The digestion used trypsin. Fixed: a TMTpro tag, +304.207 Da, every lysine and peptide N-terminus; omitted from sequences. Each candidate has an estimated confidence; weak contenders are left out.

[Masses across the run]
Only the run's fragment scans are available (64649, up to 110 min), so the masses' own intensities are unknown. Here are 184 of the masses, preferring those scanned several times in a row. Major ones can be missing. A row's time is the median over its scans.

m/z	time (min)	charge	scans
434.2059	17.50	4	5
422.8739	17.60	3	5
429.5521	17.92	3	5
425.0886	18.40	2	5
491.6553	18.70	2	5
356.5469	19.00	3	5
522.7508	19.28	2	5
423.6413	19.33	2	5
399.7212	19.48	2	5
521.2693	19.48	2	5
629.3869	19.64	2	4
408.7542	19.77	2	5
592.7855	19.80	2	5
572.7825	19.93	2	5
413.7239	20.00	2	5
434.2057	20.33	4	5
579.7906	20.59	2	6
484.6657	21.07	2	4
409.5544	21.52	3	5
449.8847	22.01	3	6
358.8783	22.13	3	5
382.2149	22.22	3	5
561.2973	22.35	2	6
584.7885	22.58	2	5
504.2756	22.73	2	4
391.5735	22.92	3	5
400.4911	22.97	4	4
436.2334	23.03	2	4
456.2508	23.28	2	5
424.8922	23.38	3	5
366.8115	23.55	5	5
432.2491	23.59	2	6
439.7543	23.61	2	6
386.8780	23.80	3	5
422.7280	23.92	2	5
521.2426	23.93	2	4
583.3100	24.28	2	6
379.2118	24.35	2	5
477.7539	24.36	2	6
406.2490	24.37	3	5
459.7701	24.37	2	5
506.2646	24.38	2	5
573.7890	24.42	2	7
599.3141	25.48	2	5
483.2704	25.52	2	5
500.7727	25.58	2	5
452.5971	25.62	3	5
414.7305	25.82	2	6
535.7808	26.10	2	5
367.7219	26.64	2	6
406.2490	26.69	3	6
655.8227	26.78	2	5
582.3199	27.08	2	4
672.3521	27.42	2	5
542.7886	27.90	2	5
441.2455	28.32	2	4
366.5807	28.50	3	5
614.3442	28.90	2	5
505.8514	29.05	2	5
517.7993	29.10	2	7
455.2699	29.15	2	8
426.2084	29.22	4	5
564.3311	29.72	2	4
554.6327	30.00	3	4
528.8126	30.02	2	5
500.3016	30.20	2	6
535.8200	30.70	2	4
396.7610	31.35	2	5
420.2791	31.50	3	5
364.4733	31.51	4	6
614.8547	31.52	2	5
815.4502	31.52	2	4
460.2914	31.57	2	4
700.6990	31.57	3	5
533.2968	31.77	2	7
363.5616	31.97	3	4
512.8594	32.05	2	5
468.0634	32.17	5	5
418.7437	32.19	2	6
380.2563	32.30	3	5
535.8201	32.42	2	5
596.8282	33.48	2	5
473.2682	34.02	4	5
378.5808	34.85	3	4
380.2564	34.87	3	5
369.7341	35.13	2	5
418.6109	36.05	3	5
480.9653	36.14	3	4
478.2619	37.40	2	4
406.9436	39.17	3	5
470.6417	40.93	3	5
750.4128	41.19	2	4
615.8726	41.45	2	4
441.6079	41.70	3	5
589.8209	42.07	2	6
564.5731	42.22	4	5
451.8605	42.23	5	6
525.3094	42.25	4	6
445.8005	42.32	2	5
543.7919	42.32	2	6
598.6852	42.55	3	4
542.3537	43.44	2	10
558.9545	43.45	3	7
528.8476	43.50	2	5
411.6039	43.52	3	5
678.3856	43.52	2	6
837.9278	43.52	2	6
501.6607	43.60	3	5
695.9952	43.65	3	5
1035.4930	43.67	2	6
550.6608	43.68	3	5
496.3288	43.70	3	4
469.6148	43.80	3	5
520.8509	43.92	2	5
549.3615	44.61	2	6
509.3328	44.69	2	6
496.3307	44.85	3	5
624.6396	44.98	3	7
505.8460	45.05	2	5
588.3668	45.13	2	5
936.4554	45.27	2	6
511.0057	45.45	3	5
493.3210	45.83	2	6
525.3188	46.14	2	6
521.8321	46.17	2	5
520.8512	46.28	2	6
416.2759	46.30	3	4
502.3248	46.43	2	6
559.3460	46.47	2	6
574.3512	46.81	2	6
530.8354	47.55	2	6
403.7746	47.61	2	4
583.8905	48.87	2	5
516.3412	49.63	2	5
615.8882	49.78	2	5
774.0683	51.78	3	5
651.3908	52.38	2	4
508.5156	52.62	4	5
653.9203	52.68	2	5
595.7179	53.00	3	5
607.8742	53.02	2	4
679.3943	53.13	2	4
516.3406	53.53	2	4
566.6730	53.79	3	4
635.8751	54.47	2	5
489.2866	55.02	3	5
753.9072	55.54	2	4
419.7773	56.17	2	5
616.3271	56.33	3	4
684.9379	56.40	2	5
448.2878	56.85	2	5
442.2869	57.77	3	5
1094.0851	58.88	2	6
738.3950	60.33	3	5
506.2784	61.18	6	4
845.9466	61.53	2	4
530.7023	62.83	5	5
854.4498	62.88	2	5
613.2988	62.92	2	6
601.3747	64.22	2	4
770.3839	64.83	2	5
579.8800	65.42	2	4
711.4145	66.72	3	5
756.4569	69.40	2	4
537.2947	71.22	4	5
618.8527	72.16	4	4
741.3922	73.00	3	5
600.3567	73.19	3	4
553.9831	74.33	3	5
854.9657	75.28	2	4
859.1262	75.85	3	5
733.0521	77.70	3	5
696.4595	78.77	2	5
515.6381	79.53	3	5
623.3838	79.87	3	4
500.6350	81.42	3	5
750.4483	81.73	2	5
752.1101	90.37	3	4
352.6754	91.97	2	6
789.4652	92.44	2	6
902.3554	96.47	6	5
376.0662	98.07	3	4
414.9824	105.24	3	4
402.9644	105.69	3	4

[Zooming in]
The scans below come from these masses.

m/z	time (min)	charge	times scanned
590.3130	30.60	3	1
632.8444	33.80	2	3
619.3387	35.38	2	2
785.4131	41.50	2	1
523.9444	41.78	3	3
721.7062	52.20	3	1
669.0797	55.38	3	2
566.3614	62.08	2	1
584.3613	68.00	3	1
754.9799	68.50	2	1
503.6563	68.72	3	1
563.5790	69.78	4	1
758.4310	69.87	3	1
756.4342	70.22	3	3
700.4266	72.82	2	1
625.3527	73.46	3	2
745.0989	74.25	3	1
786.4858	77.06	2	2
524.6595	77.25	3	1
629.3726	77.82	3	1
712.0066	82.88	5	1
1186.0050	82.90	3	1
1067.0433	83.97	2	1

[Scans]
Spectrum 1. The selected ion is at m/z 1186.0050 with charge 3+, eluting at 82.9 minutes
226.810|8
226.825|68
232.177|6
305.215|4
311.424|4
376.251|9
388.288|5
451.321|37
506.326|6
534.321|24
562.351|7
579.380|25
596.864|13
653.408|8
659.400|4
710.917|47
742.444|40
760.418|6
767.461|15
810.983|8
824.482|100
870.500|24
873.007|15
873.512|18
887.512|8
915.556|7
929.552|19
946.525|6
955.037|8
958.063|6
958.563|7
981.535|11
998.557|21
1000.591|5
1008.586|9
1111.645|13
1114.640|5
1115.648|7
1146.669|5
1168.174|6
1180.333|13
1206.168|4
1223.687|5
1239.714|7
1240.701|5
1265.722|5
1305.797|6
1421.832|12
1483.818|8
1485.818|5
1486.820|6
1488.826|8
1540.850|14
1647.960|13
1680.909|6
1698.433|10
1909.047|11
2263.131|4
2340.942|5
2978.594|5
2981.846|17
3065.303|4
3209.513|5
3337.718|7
Annotation: 305.215 [cleaved tag]; 376.251 [b1]; 451.321 [y1]; 506.326 [a3]; 534.321 [b3]; 562.351 [y2-NH3]; 579.380 [y2]; 596.864 [b6++]; 653.408 [b7++]; 710.917 [b8++]; 742.444 [y3]; 760.418 [b5]; 767.461 [b9++]; 824.482 [b10++]; 870.500 [y4]; 873.007 [b11++]; 873.512 [b11++ 13C]; 887.512 [internal PEKLD]; 929.552 [b12++]; 946.525 [y14-NH3++]; 955.037 [y14++]; 958.063 [b13++]; 958.563 [b13++ 13C]; 981.535 [y5-NH3]; 998.557 [y5]; 1008.586 [b14++]; 1111.645 [y6]; 1180.333 [precursor-NH3+++]; 1239.714 [y7]; 1305.797 [b7]; 1483.818 [y9]; 1540.850 [y10]; 1647.960 [b10]; 1680.909 [y12-H2O]; 1909.047 [y14]
Ranking:
1. AGTPEKLDLNPIGTGPFQLQQYQK, probability 99%

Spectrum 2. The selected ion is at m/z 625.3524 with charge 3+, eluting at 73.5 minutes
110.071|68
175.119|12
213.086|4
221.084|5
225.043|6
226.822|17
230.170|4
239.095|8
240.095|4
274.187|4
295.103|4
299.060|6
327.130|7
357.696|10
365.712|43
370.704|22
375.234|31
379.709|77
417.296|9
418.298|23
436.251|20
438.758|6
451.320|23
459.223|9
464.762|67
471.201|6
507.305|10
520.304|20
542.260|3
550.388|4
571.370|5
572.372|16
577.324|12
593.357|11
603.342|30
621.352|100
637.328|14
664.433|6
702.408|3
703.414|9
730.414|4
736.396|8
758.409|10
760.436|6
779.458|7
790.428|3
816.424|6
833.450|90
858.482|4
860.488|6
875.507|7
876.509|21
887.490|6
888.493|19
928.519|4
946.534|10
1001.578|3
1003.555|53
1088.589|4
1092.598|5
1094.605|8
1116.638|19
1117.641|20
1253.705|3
Annotation: 110.071 [imm H]; 175.119 [y1]; 274.187 [y2]; 370.704 [b5-H2O++]; 375.234 [y3]; 379.709 [b5++]; 436.251 [b6++]; 459.223 [internal PVFN(deam)]; 464.762 [b7++]; 520.304 [b3]; 593.357 [a4]; 603.342 [b4-H2O]; 621.352 [b4]; 637.328 [y5]; 730.414 [a5]; 736.396 [y6]; 758.409 [b5]; 816.424 [y7-NH3]; 833.450 [y7]; 928.519 [b7]; 946.534 [y8]; 1003.555 [y9]; 1116.638 [y10]; 1117.641 [y10 13C]; 1253.705 [y11]
Ranking:
1. GGTTHLGLPVFN(deam)TVR, probability 98%

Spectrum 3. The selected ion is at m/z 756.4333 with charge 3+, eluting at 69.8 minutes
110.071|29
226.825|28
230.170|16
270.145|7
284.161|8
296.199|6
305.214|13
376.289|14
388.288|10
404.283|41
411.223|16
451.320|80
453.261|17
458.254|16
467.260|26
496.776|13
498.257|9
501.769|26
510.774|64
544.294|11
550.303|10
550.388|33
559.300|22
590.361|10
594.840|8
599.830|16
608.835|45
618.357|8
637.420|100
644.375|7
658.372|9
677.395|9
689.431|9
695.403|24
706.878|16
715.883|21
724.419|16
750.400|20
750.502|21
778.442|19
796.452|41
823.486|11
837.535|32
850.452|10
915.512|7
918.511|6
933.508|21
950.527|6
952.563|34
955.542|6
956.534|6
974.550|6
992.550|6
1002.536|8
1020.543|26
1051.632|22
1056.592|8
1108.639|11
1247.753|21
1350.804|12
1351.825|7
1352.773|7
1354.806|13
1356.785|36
Annotation: nothing assigned
Ranking: not identified

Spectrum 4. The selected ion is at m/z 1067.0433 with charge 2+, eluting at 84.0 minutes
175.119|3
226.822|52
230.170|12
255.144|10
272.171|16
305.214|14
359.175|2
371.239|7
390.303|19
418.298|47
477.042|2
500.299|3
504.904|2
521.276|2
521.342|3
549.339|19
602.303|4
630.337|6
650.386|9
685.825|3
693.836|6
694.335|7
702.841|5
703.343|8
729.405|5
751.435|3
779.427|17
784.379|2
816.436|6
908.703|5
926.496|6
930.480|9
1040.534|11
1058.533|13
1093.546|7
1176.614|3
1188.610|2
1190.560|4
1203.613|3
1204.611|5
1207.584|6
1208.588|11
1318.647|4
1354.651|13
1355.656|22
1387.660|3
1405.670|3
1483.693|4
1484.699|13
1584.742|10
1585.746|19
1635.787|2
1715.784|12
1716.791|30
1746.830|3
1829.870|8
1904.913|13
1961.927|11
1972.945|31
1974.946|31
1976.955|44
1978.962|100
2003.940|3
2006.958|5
Annotation: 175.119 [y1]; 255.144 [y2-NH3]; 272.171 [y2]; 305.214 [cleaved tag]; 359.175 [internal VMQ]; 371.239 [y3]; 390.303 [a1]; 418.298 [b1]; 521.342 [a2]; 549.339 [b2]; 630.337 [y5]; 650.386 [b3]; 729.405 [y6]; 751.435 [a4]; 779.427 [b4]; 816.436 [y7]; 926.496 [b5]; 930.480 [y8]; 1040.534 [b6]; 1058.533 [precursor-NH3++]; 1093.546 [y9]; 1190.560 [y10-NH3]; 1207.584 [y10]; 1354.651 [y11]; 1355.656 [y11 13C]; 1387.660 [b9-NH3]; 1483.693 [y12]; 1584.742 [y13]; 1585.746 [y13 13C]; 1715.784 [y14]
Ranking:
1. LMTEFNYNSVMQVPR, probability 99%

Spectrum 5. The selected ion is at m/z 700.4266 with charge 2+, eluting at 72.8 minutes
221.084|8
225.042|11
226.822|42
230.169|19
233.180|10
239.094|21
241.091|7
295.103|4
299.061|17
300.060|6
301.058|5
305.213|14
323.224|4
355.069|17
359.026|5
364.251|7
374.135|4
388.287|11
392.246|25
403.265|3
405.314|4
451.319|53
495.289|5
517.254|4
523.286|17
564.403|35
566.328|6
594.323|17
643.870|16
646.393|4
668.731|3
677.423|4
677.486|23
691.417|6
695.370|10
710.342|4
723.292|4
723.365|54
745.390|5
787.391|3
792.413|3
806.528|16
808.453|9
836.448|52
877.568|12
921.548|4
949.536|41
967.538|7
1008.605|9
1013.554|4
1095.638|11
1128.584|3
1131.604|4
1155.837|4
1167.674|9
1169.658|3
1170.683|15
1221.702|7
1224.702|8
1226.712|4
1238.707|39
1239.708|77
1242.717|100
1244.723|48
Annotation: 305.213 [cleaved tag]; 364.251 [a1]; 392.246 [b1]; 451.319 [y1]; 495.289 [a2]; 523.286 [b2]; 564.403 [y2]; 566.328 [a3]; 594.323 [b3]; 677.486 [y3]; 691.417 [precursor-H2O++]; 695.370 [a4]; 723.365 [b4]; 806.528 [y4]; 808.453 [a5]; 836.448 [b5]; 877.568 [y5]; 949.536 [b6]; 1008.605 [y6]
Ranking:
1. SMAELLK, probability 99%

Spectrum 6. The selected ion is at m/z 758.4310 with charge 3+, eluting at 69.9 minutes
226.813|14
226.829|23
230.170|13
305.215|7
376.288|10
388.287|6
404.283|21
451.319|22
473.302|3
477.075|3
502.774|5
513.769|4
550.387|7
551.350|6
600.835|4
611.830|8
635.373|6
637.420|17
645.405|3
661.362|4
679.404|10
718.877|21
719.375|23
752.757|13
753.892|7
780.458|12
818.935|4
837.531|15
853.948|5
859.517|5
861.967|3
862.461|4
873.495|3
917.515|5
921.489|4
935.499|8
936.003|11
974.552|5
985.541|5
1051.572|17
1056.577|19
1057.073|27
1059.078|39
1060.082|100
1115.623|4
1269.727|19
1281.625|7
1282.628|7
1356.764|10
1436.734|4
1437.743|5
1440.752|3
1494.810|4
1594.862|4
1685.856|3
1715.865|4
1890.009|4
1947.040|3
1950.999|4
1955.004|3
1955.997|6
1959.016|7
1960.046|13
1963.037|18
Annotation: 305.215 [cleaved tag]; 376.288 [a1]; 404.283 [b1]; 451.319 [y1]; 502.774 [b6++]; 550.387 [y2]; 551.350 [b2]; 600.835 [b8++]; 635.373 [y9++]; 637.420 [y3]; 679.404 [b3]; 718.877 [b10++]; 719.375 [b10++ 13C]; 752.757 [precursor-NH3+++]; 753.892 [b11-NH3++]; 780.458 [b4]; 818.935 [b12++]; 837.531 [y5]; 853.948 [b13-NH3++]; 861.967 [y13++]; 862.461 [b13++]; 917.515 [b5]; 935.499 [y14++]; 936.003 [y14++ 13C]; 974.552 [y6]; 1056.577 [y7-NH3]; 1269.727 [y9]; 1356.764 [y10]; 1436.734 [b10]; 1437.743 [b10 13C]; 1594.862 [y12]
Ranking:
1. VFQTHSPVVDSISVK plus a sodium ion in place of a proton (+21.982 Da), site not determined, probability 90%

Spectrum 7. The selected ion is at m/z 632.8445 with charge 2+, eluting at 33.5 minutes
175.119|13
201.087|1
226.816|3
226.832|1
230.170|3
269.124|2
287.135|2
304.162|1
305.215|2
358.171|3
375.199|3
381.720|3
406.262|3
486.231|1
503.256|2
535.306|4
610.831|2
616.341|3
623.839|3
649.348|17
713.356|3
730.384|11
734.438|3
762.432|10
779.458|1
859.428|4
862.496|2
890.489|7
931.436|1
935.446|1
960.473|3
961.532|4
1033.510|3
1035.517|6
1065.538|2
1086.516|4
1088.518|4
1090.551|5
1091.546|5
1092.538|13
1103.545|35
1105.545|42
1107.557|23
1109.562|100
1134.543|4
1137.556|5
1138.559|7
Annotation: 175.119 [y1]; 287.135 [y2-NH3]; 304.162 [y2]; 305.215 [cleaved tag]; 358.171 [y3-NH3]; 375.199 [y3]; 406.262 [b1]; 486.231 [y4-NH3]; 503.256 [y4]; 535.306 [b2]; 616.341 [y5]; 623.839 [precursor-H2O++]; 649.348 [b3]; 713.356 [y6-NH3]; 730.384 [y6]; 734.438 [a4]; 762.432 [b4]; 859.428 [y7]; 862.496 [a5]; 890.489 [b5]; 961.532 [b6]
Ranking:
1. TENLQAER, probability 99%

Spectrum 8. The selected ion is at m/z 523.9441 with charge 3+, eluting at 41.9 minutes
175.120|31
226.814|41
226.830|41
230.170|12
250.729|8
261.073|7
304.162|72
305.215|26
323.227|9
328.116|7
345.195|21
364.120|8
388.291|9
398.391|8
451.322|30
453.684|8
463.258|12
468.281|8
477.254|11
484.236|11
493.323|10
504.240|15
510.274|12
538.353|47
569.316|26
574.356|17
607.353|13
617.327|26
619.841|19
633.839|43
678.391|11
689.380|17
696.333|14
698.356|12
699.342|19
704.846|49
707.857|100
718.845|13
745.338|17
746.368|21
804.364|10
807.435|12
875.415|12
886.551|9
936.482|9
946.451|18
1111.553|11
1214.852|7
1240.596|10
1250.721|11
Annotation: 175.120 [y1]; 304.162 [y2]; 305.215 [cleaved tag]; 468.281 [b1]; 477.254 [b5++]; 504.240 [y4]; 569.316 [b7++]; 607.353 [b2-NH3]; 617.327 [y5]; 633.839 [b8++]; 678.391 [b3-NH3]; 698.356 [b9++]; 746.368 [y6]; 807.435 [b4-NH3]; 875.415 [y7]; 936.482 [b5-NH3]; 946.451 [y8]
Ranking:
1. YRAEELAEER, probability 99%

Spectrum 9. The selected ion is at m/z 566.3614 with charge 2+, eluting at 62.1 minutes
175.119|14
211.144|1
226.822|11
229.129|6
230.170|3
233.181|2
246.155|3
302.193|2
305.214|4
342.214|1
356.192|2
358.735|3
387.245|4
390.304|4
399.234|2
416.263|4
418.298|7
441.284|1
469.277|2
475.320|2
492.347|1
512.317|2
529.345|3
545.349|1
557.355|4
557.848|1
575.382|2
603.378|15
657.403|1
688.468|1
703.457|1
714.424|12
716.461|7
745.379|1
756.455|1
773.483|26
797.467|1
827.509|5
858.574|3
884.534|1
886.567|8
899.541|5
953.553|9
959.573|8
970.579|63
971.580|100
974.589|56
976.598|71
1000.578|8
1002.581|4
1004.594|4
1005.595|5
Annotation: 175.119 [y1]; 229.129 [y2-NH3]; 246.155 [y2]; 305.214 [cleaved tag]; 342.214 [y3-NH3]; 356.192 [internal GQLG]; 390.304 [a1]; 399.234 [y4-NH3]; 416.263 [y4]; 418.298 [b1]; 475.320 [b2]; 512.317 [y5-NH3]; 529.345 [y5]; 557.355 [precursor-H2O++]; 557.848 [precursor-NH3++]; 575.382 [a3]; 603.378 [b3]; 657.403 [y6]; 688.468 [a4]; 714.424 [y7]; 716.461 [b4]; 756.455 [b5-NH3]; 773.483 [b5]; 858.574 [a6]; 886.567 [b6]
Ranking:
1. LGQLGIAR, probability 99%

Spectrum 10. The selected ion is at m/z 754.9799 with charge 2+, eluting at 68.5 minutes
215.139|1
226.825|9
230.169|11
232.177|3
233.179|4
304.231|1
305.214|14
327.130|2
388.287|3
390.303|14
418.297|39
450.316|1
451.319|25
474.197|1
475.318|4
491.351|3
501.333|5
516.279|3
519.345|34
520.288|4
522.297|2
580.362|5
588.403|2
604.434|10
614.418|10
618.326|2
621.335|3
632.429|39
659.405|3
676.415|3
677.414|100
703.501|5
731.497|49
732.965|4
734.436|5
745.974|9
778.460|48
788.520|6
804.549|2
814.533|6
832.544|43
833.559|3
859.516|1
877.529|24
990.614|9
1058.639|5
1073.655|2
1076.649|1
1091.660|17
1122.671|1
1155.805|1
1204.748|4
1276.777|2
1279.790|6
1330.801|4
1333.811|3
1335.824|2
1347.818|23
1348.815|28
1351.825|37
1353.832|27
Annotation: 215.139 [internal TI]; 305.214 [cleaved tag]; 390.303 [a1]; 418.297 [b1]; 451.319 [y1]; 491.351 [a2]; 501.333 [b2-H2O]; 519.345 [b2]; 580.362 [y2]; 604.434 [a3]; 614.418 [b3-H2O]; 632.429 [b3]; 659.405 [y3-H2O]; 677.414 [y3]; 703.501 [a4]; 731.497 [b4]; 745.974 [precursor-H2O++]; 778.460 [y4]; 804.549 [a5]; 814.533 [b5-H2O]; 832.544 [b5]; 859.516 [y5-H2O]; 877.529 [y5]; 990.614 [y6]; 1058.639 [b7]; 1073.655 [y7-H2O]; 1091.660 [y7]
Ranking:
1. LTIVTPEK, probability 99%

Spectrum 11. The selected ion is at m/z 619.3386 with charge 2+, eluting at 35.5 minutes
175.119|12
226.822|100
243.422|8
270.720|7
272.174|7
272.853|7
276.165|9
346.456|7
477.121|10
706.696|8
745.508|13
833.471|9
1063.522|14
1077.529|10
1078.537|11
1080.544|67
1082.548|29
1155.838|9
Annotation: nothing assigned
Ranking: not identified

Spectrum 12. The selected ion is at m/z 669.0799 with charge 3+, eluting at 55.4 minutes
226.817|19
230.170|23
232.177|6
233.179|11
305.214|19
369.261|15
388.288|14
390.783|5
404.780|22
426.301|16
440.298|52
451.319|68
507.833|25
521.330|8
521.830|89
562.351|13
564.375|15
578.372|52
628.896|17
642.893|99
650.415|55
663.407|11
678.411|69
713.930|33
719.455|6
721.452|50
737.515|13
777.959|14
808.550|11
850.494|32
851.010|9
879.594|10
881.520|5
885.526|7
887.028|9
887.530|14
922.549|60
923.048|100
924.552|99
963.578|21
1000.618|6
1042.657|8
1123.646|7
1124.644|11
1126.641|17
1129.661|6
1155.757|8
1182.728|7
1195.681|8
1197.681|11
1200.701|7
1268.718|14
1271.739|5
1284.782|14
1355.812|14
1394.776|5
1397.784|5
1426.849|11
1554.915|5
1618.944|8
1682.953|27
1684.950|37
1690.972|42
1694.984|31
Annotation: 305.214 [cleaved tag]; 369.261 [b1++]; 404.780 [b2++]; 440.298 [b3++]; 451.319 [y1]; 521.830 [b4++]; 562.351 [y2-NH3]; 578.372 [b5++]; 642.893 [b6++]; 650.415 [y3]; 663.407 [precursor-NH3+++]; 678.411 [b7++]; 713.930 [b8++]; 721.452 [y4]; 737.515 [b1]; 777.959 [b9++]; 808.550 [b2]; 850.494 [y5]; 879.594 [b3]; 963.578 [y6]; 1042.657 [b4]; 1126.641 [y7]; 1197.681 [y8]; 1268.718 [y9]; 1284.782 [b6]; 1355.812 [b7]; 1426.849 [b8]; 1554.915 [b9]
Ranking:
1. KAAYLEAAQK, probability 99%

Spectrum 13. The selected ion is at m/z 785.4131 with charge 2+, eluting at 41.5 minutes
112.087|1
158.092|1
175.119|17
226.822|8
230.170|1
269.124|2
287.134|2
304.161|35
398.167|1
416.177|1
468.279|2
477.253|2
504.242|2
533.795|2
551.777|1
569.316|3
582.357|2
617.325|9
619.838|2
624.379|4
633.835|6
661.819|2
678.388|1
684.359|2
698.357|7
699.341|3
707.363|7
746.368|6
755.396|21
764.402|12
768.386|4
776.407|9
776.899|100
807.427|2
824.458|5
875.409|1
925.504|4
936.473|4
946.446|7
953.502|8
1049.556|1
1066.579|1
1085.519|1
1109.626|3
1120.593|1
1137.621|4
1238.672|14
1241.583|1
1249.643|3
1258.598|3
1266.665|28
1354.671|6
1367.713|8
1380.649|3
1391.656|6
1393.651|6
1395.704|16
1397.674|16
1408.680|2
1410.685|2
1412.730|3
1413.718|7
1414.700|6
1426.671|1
Same neutral mass as scan 8, in a different charge state and at about the same time. Shared peaks include that scan's b9++, y1, y2, y4, y5, y6, y7 and y8.
Annotation: 112.087 [imm R-NH3]; 158.092 [y1-NH3]; 175.119 [y1]; 287.134 [y2-NH3]; 304.161 [y2]; 416.177 [y3-NH3]; 468.279 [b1]; 477.253 [b5++]; 504.242 [y4]; 533.795 [b6++]; 551.777 [y9++]; 569.316 [b7++]; 617.325 [y5]; 624.379 [b2]; 633.835 [b8++]; 678.388 [b3-NH3]; 698.357 [b9++]; 746.368 [y6]; 776.407 [precursor-H2O++]; 776.899 [precursor-NH3++]; 807.427 [b4-NH3]; 824.458 [b4]; 875.409 [y7]; 925.504 [a5]; 936.473 [b5-NH3]; 946.446 [y8]; 953.502 [b5]; 1049.556 [b6-NH3]; 1066.579 [b6]; 1085.519 [y9-NH3]; 1109.626 [a7]; 1120.593 [b7-NH3]; 1137.621 [b7]; 1238.672 [a8]; 1249.643 [b8-NH3]; 1266.665 [b8]; 1367.713 [a9]; 1395.704 [b9]
Ranking:
1. YRAEELAEER, probability 99%

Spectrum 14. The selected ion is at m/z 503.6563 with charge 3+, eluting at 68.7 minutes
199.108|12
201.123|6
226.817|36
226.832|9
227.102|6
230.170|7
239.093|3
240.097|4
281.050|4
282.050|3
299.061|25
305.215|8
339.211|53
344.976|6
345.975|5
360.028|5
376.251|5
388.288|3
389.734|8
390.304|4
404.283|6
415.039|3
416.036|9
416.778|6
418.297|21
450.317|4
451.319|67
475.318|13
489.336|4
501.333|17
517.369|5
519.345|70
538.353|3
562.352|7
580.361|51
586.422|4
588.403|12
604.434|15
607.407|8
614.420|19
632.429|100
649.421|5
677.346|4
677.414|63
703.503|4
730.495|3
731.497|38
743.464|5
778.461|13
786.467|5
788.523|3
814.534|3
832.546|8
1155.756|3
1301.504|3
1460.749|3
The same neutral mass as scan 10, in a different charge state and at about the same time. The peaks in common include that scan's b2, b3, b4, b5, y1, y2, y3 and y4.
Annotation: 199.108 [internal TP]; 201.123 [internal VT]; 227.102 [internal PE]; 305.215 [cleaved tag]; 339.211 [y3++]; 389.734 [y4++]; 390.304 [a1]; 418.297 [b1]; 451.319 [y1]; 501.333 [b2-H2O]; 519.345 [b2]; 562.352 [y2-H2O]; 580.361 [y2]; 604.434 [a3]; 614.420 [b3-H2O]; 632.429 [b3]; 677.414 [y3]; 703.503 [a4]; 731.497 [b4]; 778.461 [y4]; 814.534 [b5-H2O]; 832.546 [b5]
Ranking:
1. LTIVTPEK, probability 99%

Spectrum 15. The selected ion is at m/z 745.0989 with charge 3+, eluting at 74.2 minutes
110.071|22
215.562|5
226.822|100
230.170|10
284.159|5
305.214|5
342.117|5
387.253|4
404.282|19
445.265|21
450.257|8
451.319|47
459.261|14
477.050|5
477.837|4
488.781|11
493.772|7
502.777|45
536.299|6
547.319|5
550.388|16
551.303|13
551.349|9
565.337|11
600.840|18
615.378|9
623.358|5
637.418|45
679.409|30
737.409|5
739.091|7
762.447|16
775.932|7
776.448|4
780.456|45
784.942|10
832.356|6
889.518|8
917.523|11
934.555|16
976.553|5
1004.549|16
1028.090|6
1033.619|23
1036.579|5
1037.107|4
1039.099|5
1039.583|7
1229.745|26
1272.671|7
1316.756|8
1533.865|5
Against scan 6, the neutral mass is about 40.00 Da lighter. Recurring here: that scan's b3, b4, b5, b6++, b8++, y1, y2 and y3. Shifted by that mass, divided by the ion's charge: scan 6's y6 to 934.555, y9 to 1229.745, y9++ to 615.378.
Annotation: 110.071 [imm H]; 284.159 [internal SPV]; 305.214 [cleaved tag]; 404.282 [b1]; 450.257 [b5-H2O++]; 451.319 [y1]; 459.261 [b5++]; 493.772 [b6-H2O++]; 502.777 [b6++]; 550.388 [y2]; 551.303 [b7++]; 551.349 [b2]; 600.840 [b8++]; 615.378 [y9++]; 637.418 [y3]; 679.409 [b3]; 739.091 [precursor-H2O+++]; 762.447 [b4-H2O]; 780.456 [b4]; 889.518 [a5]; 917.523 [b5]; 934.555 [y6]; 976.553 [a6]; 1004.549 [b6]; 1033.619 [y7]; 1229.745 [y9]
Ranking:
1. VFQTHSPVVD(-h2o)SISVK, probability 50%
2. VFQTHSPVVDS(-h2o)ISVK, probability 35%

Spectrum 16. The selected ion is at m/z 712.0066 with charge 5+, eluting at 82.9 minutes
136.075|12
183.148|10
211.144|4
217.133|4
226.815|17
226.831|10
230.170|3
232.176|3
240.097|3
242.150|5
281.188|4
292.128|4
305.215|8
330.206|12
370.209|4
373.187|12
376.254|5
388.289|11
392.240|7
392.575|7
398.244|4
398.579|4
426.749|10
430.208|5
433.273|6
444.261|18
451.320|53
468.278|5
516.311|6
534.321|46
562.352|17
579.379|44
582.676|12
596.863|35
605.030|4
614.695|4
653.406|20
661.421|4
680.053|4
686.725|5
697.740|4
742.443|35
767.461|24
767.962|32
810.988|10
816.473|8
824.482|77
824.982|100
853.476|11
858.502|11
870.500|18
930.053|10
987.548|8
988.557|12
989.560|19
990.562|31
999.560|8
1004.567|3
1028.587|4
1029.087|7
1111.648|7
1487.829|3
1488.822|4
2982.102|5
Same neutral mass as scan 1, in a different charge state and at about the same time. The peaks in common include scan 1's b7++, b9++, b10++, y1, y2, y3, y4 and y6.
Annotation: 136.075 [imm Y]; 183.148 [internal PI-CO]; 211.144 [internal PI]; 242.150 [internal QL]; 292.128 [internal QY]; 305.215 [cleaved tag]; 370.209 [internal QLQ]; 373.187 [internal PFQ]; 376.254 [b1]; 430.208 [internal GPFQ]; 433.273 [b2]; 451.320 [y1]; 516.311 [b3-H2O]; 534.321 [b3]; 562.352 [y2-NH3]; 579.379 [y2]; 596.863 [b6++]; 653.406 [b7++]; 661.421 [internal KLD]; 742.443 [y3]; 767.461 [b9++]; 767.962 [b9++ 13C]; 824.482 [b10++]; 824.982 [b10++ 13C]; 853.476 [y4-NH3]; 870.500 [y4]; 1028.587 [b15-NH3++]; 1029.087 [b15-NH3++ 13C]; 1111.648 [y6]
Ranking:
1. AGTPEKLDLNPIGTGPFQLQQYQK, probability 99%

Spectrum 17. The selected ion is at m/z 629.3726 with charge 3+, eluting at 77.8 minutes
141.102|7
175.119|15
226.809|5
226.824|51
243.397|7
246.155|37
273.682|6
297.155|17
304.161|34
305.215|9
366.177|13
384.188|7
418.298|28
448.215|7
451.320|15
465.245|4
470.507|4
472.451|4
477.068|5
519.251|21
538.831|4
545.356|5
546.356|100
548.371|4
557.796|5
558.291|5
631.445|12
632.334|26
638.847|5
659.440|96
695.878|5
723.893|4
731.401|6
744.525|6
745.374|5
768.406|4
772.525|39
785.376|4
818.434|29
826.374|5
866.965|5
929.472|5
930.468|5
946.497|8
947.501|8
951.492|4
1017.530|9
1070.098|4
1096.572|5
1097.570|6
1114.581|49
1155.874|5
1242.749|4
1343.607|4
Annotation: 175.119 [y1]; 246.155 [y2]; 297.155 [internal PAQ]; 305.215 [cleaved tag]; 384.188 [internal PAQS]; 418.298 [b1]; 448.215 [y4]; 519.251 [y5]; 546.356 [b2]; 557.796 [y11++]; 631.445 [a3]; 632.334 [y6]; 659.440 [b3]; 731.401 [y7]; 744.525 [a4]; 772.525 [b4]; 818.434 [y8]; 929.472 [y9-NH3]; 930.468 [y9-NH3 13C]; 946.497 [y9]; 947.501 [y9 13C]; 1017.530 [y10]; 1096.572 [y11-H2O]; 1097.570 [y11-H2O 13C]; 1114.581 [y11]
Ranking:
1. LQIIPAQSVIASDAR, probability 99%

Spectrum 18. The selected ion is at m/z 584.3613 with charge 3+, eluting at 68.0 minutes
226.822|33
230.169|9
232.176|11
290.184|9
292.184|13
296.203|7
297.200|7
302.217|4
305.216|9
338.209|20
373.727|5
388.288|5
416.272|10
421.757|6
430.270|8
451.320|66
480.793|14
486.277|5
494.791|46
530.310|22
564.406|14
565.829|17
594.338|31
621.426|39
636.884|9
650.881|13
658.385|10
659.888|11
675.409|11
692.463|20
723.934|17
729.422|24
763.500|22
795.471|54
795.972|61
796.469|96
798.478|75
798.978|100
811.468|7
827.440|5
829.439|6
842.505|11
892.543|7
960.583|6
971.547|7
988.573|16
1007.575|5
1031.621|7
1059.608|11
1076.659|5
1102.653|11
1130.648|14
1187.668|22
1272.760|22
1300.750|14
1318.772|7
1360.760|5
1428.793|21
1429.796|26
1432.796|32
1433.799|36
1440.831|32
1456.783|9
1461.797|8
Annotation: 305.216 [cleaved tag]; 338.209 [b3++]; 373.727 [b4++]; 421.757 [b5-NH3++]; 430.270 [b5++]; 451.320 [y1]; 486.277 [b6-NH3++]; 494.791 [b6++]; 530.310 [b7++]; 564.406 [y2]; 565.829 [b8++]; 594.338 [b9++]; 621.426 [y3]; 650.881 [b10++]; 658.385 [b3-NH3]; 675.409 [b3]; 692.463 [y4]; 729.422 [b4-NH3]; 763.500 [y5]; 842.505 [b5-NH3]; 892.543 [y6]; 960.583 [a6]; 971.547 [b6-NH3]; 988.573 [b6]; 1031.621 [a7]; 1059.608 [b7]; 1076.659 [y8]; 1102.653 [a8]; 1130.648 [b8]; 1187.668 [b9]; 1272.760 [a10]; 1300.750 [b10]
Ranking:
1. VRDALEAAGLK, probability 99%

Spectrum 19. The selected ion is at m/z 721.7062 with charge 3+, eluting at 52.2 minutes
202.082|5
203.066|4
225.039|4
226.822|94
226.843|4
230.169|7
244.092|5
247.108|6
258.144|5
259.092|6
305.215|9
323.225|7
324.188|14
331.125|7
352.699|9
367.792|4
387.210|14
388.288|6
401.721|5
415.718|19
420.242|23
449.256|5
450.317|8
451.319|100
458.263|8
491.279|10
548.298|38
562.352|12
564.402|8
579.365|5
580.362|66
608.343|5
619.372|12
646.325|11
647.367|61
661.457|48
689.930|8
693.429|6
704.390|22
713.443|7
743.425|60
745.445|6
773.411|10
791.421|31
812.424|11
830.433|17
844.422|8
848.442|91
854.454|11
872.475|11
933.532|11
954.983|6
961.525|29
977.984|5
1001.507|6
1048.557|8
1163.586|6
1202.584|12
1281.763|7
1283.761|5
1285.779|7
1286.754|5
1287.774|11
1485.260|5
Annotation: 202.082 [internal SN]; 244.092 [internal NE]; 258.144 [internal SGI]; 259.092 [internal EQ(deam)]; 305.215 [cleaved tag]; 331.125 [internal SNE]; 420.242 [b1]; 451.319 [y1]; 491.279 [b2]; 548.298 [b3]; 562.352 [y2-H2O]; 580.362 [y2]; 619.372 [a4]; 647.367 [b4]; 704.390 [b5]; 743.425 [y3]; 773.411 [b6-H2O]; 791.421 [b6]; 830.433 [b7-H2O]; 848.442 [b7]; 854.454 [y4-H2O]; 872.475 [y4]; 933.532 [a8]; 961.525 [b8]; 1001.507 [y5]; 1048.557 [b9]; 1202.584 [y7]
Ranking:
1. DAGVGSGISNEQ(deam)YEK, probability 95%

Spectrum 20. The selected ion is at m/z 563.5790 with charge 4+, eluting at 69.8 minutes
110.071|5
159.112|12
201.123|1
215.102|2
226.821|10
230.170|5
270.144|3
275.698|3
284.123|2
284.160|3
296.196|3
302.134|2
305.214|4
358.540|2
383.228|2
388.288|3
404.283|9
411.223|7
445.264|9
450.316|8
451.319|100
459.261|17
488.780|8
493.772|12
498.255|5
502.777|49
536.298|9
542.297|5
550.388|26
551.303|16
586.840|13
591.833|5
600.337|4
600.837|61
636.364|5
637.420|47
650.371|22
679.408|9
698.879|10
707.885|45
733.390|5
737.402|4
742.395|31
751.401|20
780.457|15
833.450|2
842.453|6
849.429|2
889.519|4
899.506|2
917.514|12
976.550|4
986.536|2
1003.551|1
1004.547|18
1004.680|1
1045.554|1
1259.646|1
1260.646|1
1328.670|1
Relative to scan 6, this peptide measures about 21.98 Da lighter. Recurring here: that scan's b3, b4, b5, b6++, b8++, y1, y2 and y3. Shifted by that mass, divided by the ion's charge: scan 6's b10++ to 707.885.
Annotation: 110.071 [imm H]; 201.123 [internal SI]; 215.102 [internal VD]; 275.698 [y2++]; 284.123 [internal VDS-H2O]; 284.160 [internal SPV]; 296.196 [internal PVV]; 302.134 [internal VDS]; 305.214 [cleaved tag]; 383.228 [internal SPVV]; 404.283 [b1]; 411.223 [internal PVVD]; 451.319 [y1]; 459.261 [b5++]; 493.772 [b6-H2O++]; 498.255 [internal PVVDS]; 502.777 [b6++]; 542.297 [b7-H2O++]; 550.388 [y2]; 551.303 [b7++]; 591.833 [b8-H2O++]; 600.837 [b8++]; 637.420 [y3]; 650.371 [b9++]; 679.408 [b3]; 698.879 [b10-H2O++]; 707.885 [b10++]; 742.395 [b11-H2O++]; 751.401 [b11++]; 780.457 [b4]; 842.453 [b13-H2O++]; 889.519 [a5]; 899.506 [b5-H2O]; 917.514 [b5]; 976.550 [a6]; 986.536 [b6-H2O]; 1004.547 [b6]
Ranking:
1. VFQTHSPVVDSISVK, probability 99%

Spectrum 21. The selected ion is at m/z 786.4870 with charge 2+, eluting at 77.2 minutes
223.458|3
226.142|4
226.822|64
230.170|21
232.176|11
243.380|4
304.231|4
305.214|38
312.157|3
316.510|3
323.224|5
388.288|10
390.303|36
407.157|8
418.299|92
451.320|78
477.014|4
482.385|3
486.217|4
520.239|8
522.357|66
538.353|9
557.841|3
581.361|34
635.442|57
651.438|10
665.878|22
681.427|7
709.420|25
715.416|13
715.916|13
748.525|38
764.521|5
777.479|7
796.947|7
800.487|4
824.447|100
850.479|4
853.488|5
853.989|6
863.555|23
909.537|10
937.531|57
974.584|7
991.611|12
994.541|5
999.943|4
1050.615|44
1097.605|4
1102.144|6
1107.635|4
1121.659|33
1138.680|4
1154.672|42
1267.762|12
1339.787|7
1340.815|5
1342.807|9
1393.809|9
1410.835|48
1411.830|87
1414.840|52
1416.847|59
Annotation: 305.214 [cleaved tag]; 390.303 [a1]; 407.157 [internal YQD]; 418.299 [b1]; 451.320 [y1]; 520.239 [internal YQDI]; 522.357 [y2]; 581.361 [b2]; 635.442 [y3]; 681.427 [a3]; 709.420 [b3]; 748.525 [y4]; 777.479 [precursor-H2O++]; 824.447 [b4]; 863.555 [y5]; 909.537 [a5]; 937.531 [b5]; 974.584 [y6-NH3]; 991.611 [y6]; 1050.615 [b6]; 1121.659 [b7]; 1154.672 [y7]
Ranking:
1. IYQDILAK, probability 99%

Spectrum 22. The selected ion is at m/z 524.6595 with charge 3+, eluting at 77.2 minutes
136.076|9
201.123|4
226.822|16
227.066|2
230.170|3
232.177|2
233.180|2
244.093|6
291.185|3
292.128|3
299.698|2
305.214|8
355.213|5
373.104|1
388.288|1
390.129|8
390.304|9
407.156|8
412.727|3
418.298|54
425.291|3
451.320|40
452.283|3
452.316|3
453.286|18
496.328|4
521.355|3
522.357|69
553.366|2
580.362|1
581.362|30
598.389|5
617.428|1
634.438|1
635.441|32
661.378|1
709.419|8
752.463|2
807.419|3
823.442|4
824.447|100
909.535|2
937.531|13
Same neutral mass as scan 21, at another charge and at about the same time. Recurring here: that scan's b1, b2, b3, b4, b5, y1, y2 and y3.
Annotation: 136.076 [imm Y]; 244.093 [internal QD]; 292.128 [internal YQ]; 305.214 [cleaved tag]; 390.304 [a1]; 407.156 [internal YQD]; 418.298 [b1]; 451.320 [y1]; 522.357 [y2]; 553.366 [a2]; 581.362 [b2]; 617.428 [y3-H2O]; 635.441 [y3]; 709.419 [b3]; 807.419 [b4-NH3]; 824.447 [b4]; 909.535 [a5]; 937.531 [b5]
Ranking:
1. IYQDILAK, probability 99%

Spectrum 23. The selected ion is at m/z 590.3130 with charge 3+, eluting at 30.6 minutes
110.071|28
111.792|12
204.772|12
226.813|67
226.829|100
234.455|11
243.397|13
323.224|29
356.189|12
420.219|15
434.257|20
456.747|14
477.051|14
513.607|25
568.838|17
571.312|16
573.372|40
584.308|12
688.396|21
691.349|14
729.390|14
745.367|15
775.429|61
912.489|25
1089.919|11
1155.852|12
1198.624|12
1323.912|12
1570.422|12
Annotation: 110.071 [imm H]; 356.189 [b4-H2O++]; 420.219 [b5-H2O++]; 434.257 [b1]; 456.747 [y8++]; 571.312 [b2]; 573.372 [y5]; 584.308 [precursor-H2O+++]; 688.396 [y6]; 729.390 [b4]; 775.429 [y7]; 912.489 [y8]; 1198.624 [y11]
Ranking:
1. EHGTQHSDAILTR, probability 99%

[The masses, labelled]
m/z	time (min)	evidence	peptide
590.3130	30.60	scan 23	EHGTQHSDAILTR
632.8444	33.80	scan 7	TENLQAER
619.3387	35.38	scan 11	unassigned
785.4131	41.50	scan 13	YRAEELAEER
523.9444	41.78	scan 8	YRAEELAEER
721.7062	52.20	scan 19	DAGVGSGISNEQ(deam)YEK
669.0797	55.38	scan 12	KAAYLEAAQK
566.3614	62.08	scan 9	LGQLGIAR
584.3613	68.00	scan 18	VRDALEAAGLK
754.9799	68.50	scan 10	LTIVTPEK
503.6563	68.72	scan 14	LTIVTPEK
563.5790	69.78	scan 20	VFQTHSPVVDSISVK
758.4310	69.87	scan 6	VFQTHSPVVDSISVK with a sodium ion in place of a proton (+21.982 Da); the site is not settled
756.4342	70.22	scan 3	unassigned
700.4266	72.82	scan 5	SMAELLK
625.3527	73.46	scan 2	GGTTHLGLPVFN(deam)TVR
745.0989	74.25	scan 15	VFQTHSPVVD(-h2o)SISVK (site uncertain)
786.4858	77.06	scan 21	IYQDILAK
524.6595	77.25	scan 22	IYQDILAK
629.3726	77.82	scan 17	LQIIPAQSVIASDAR
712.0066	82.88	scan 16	AGTPEKLDLNPIGTGPFQLQQYQK
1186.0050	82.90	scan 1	AGTPEKLDLNPIGTGPFQLQQYQK
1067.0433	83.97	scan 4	LMTEFNYNSVMQVPR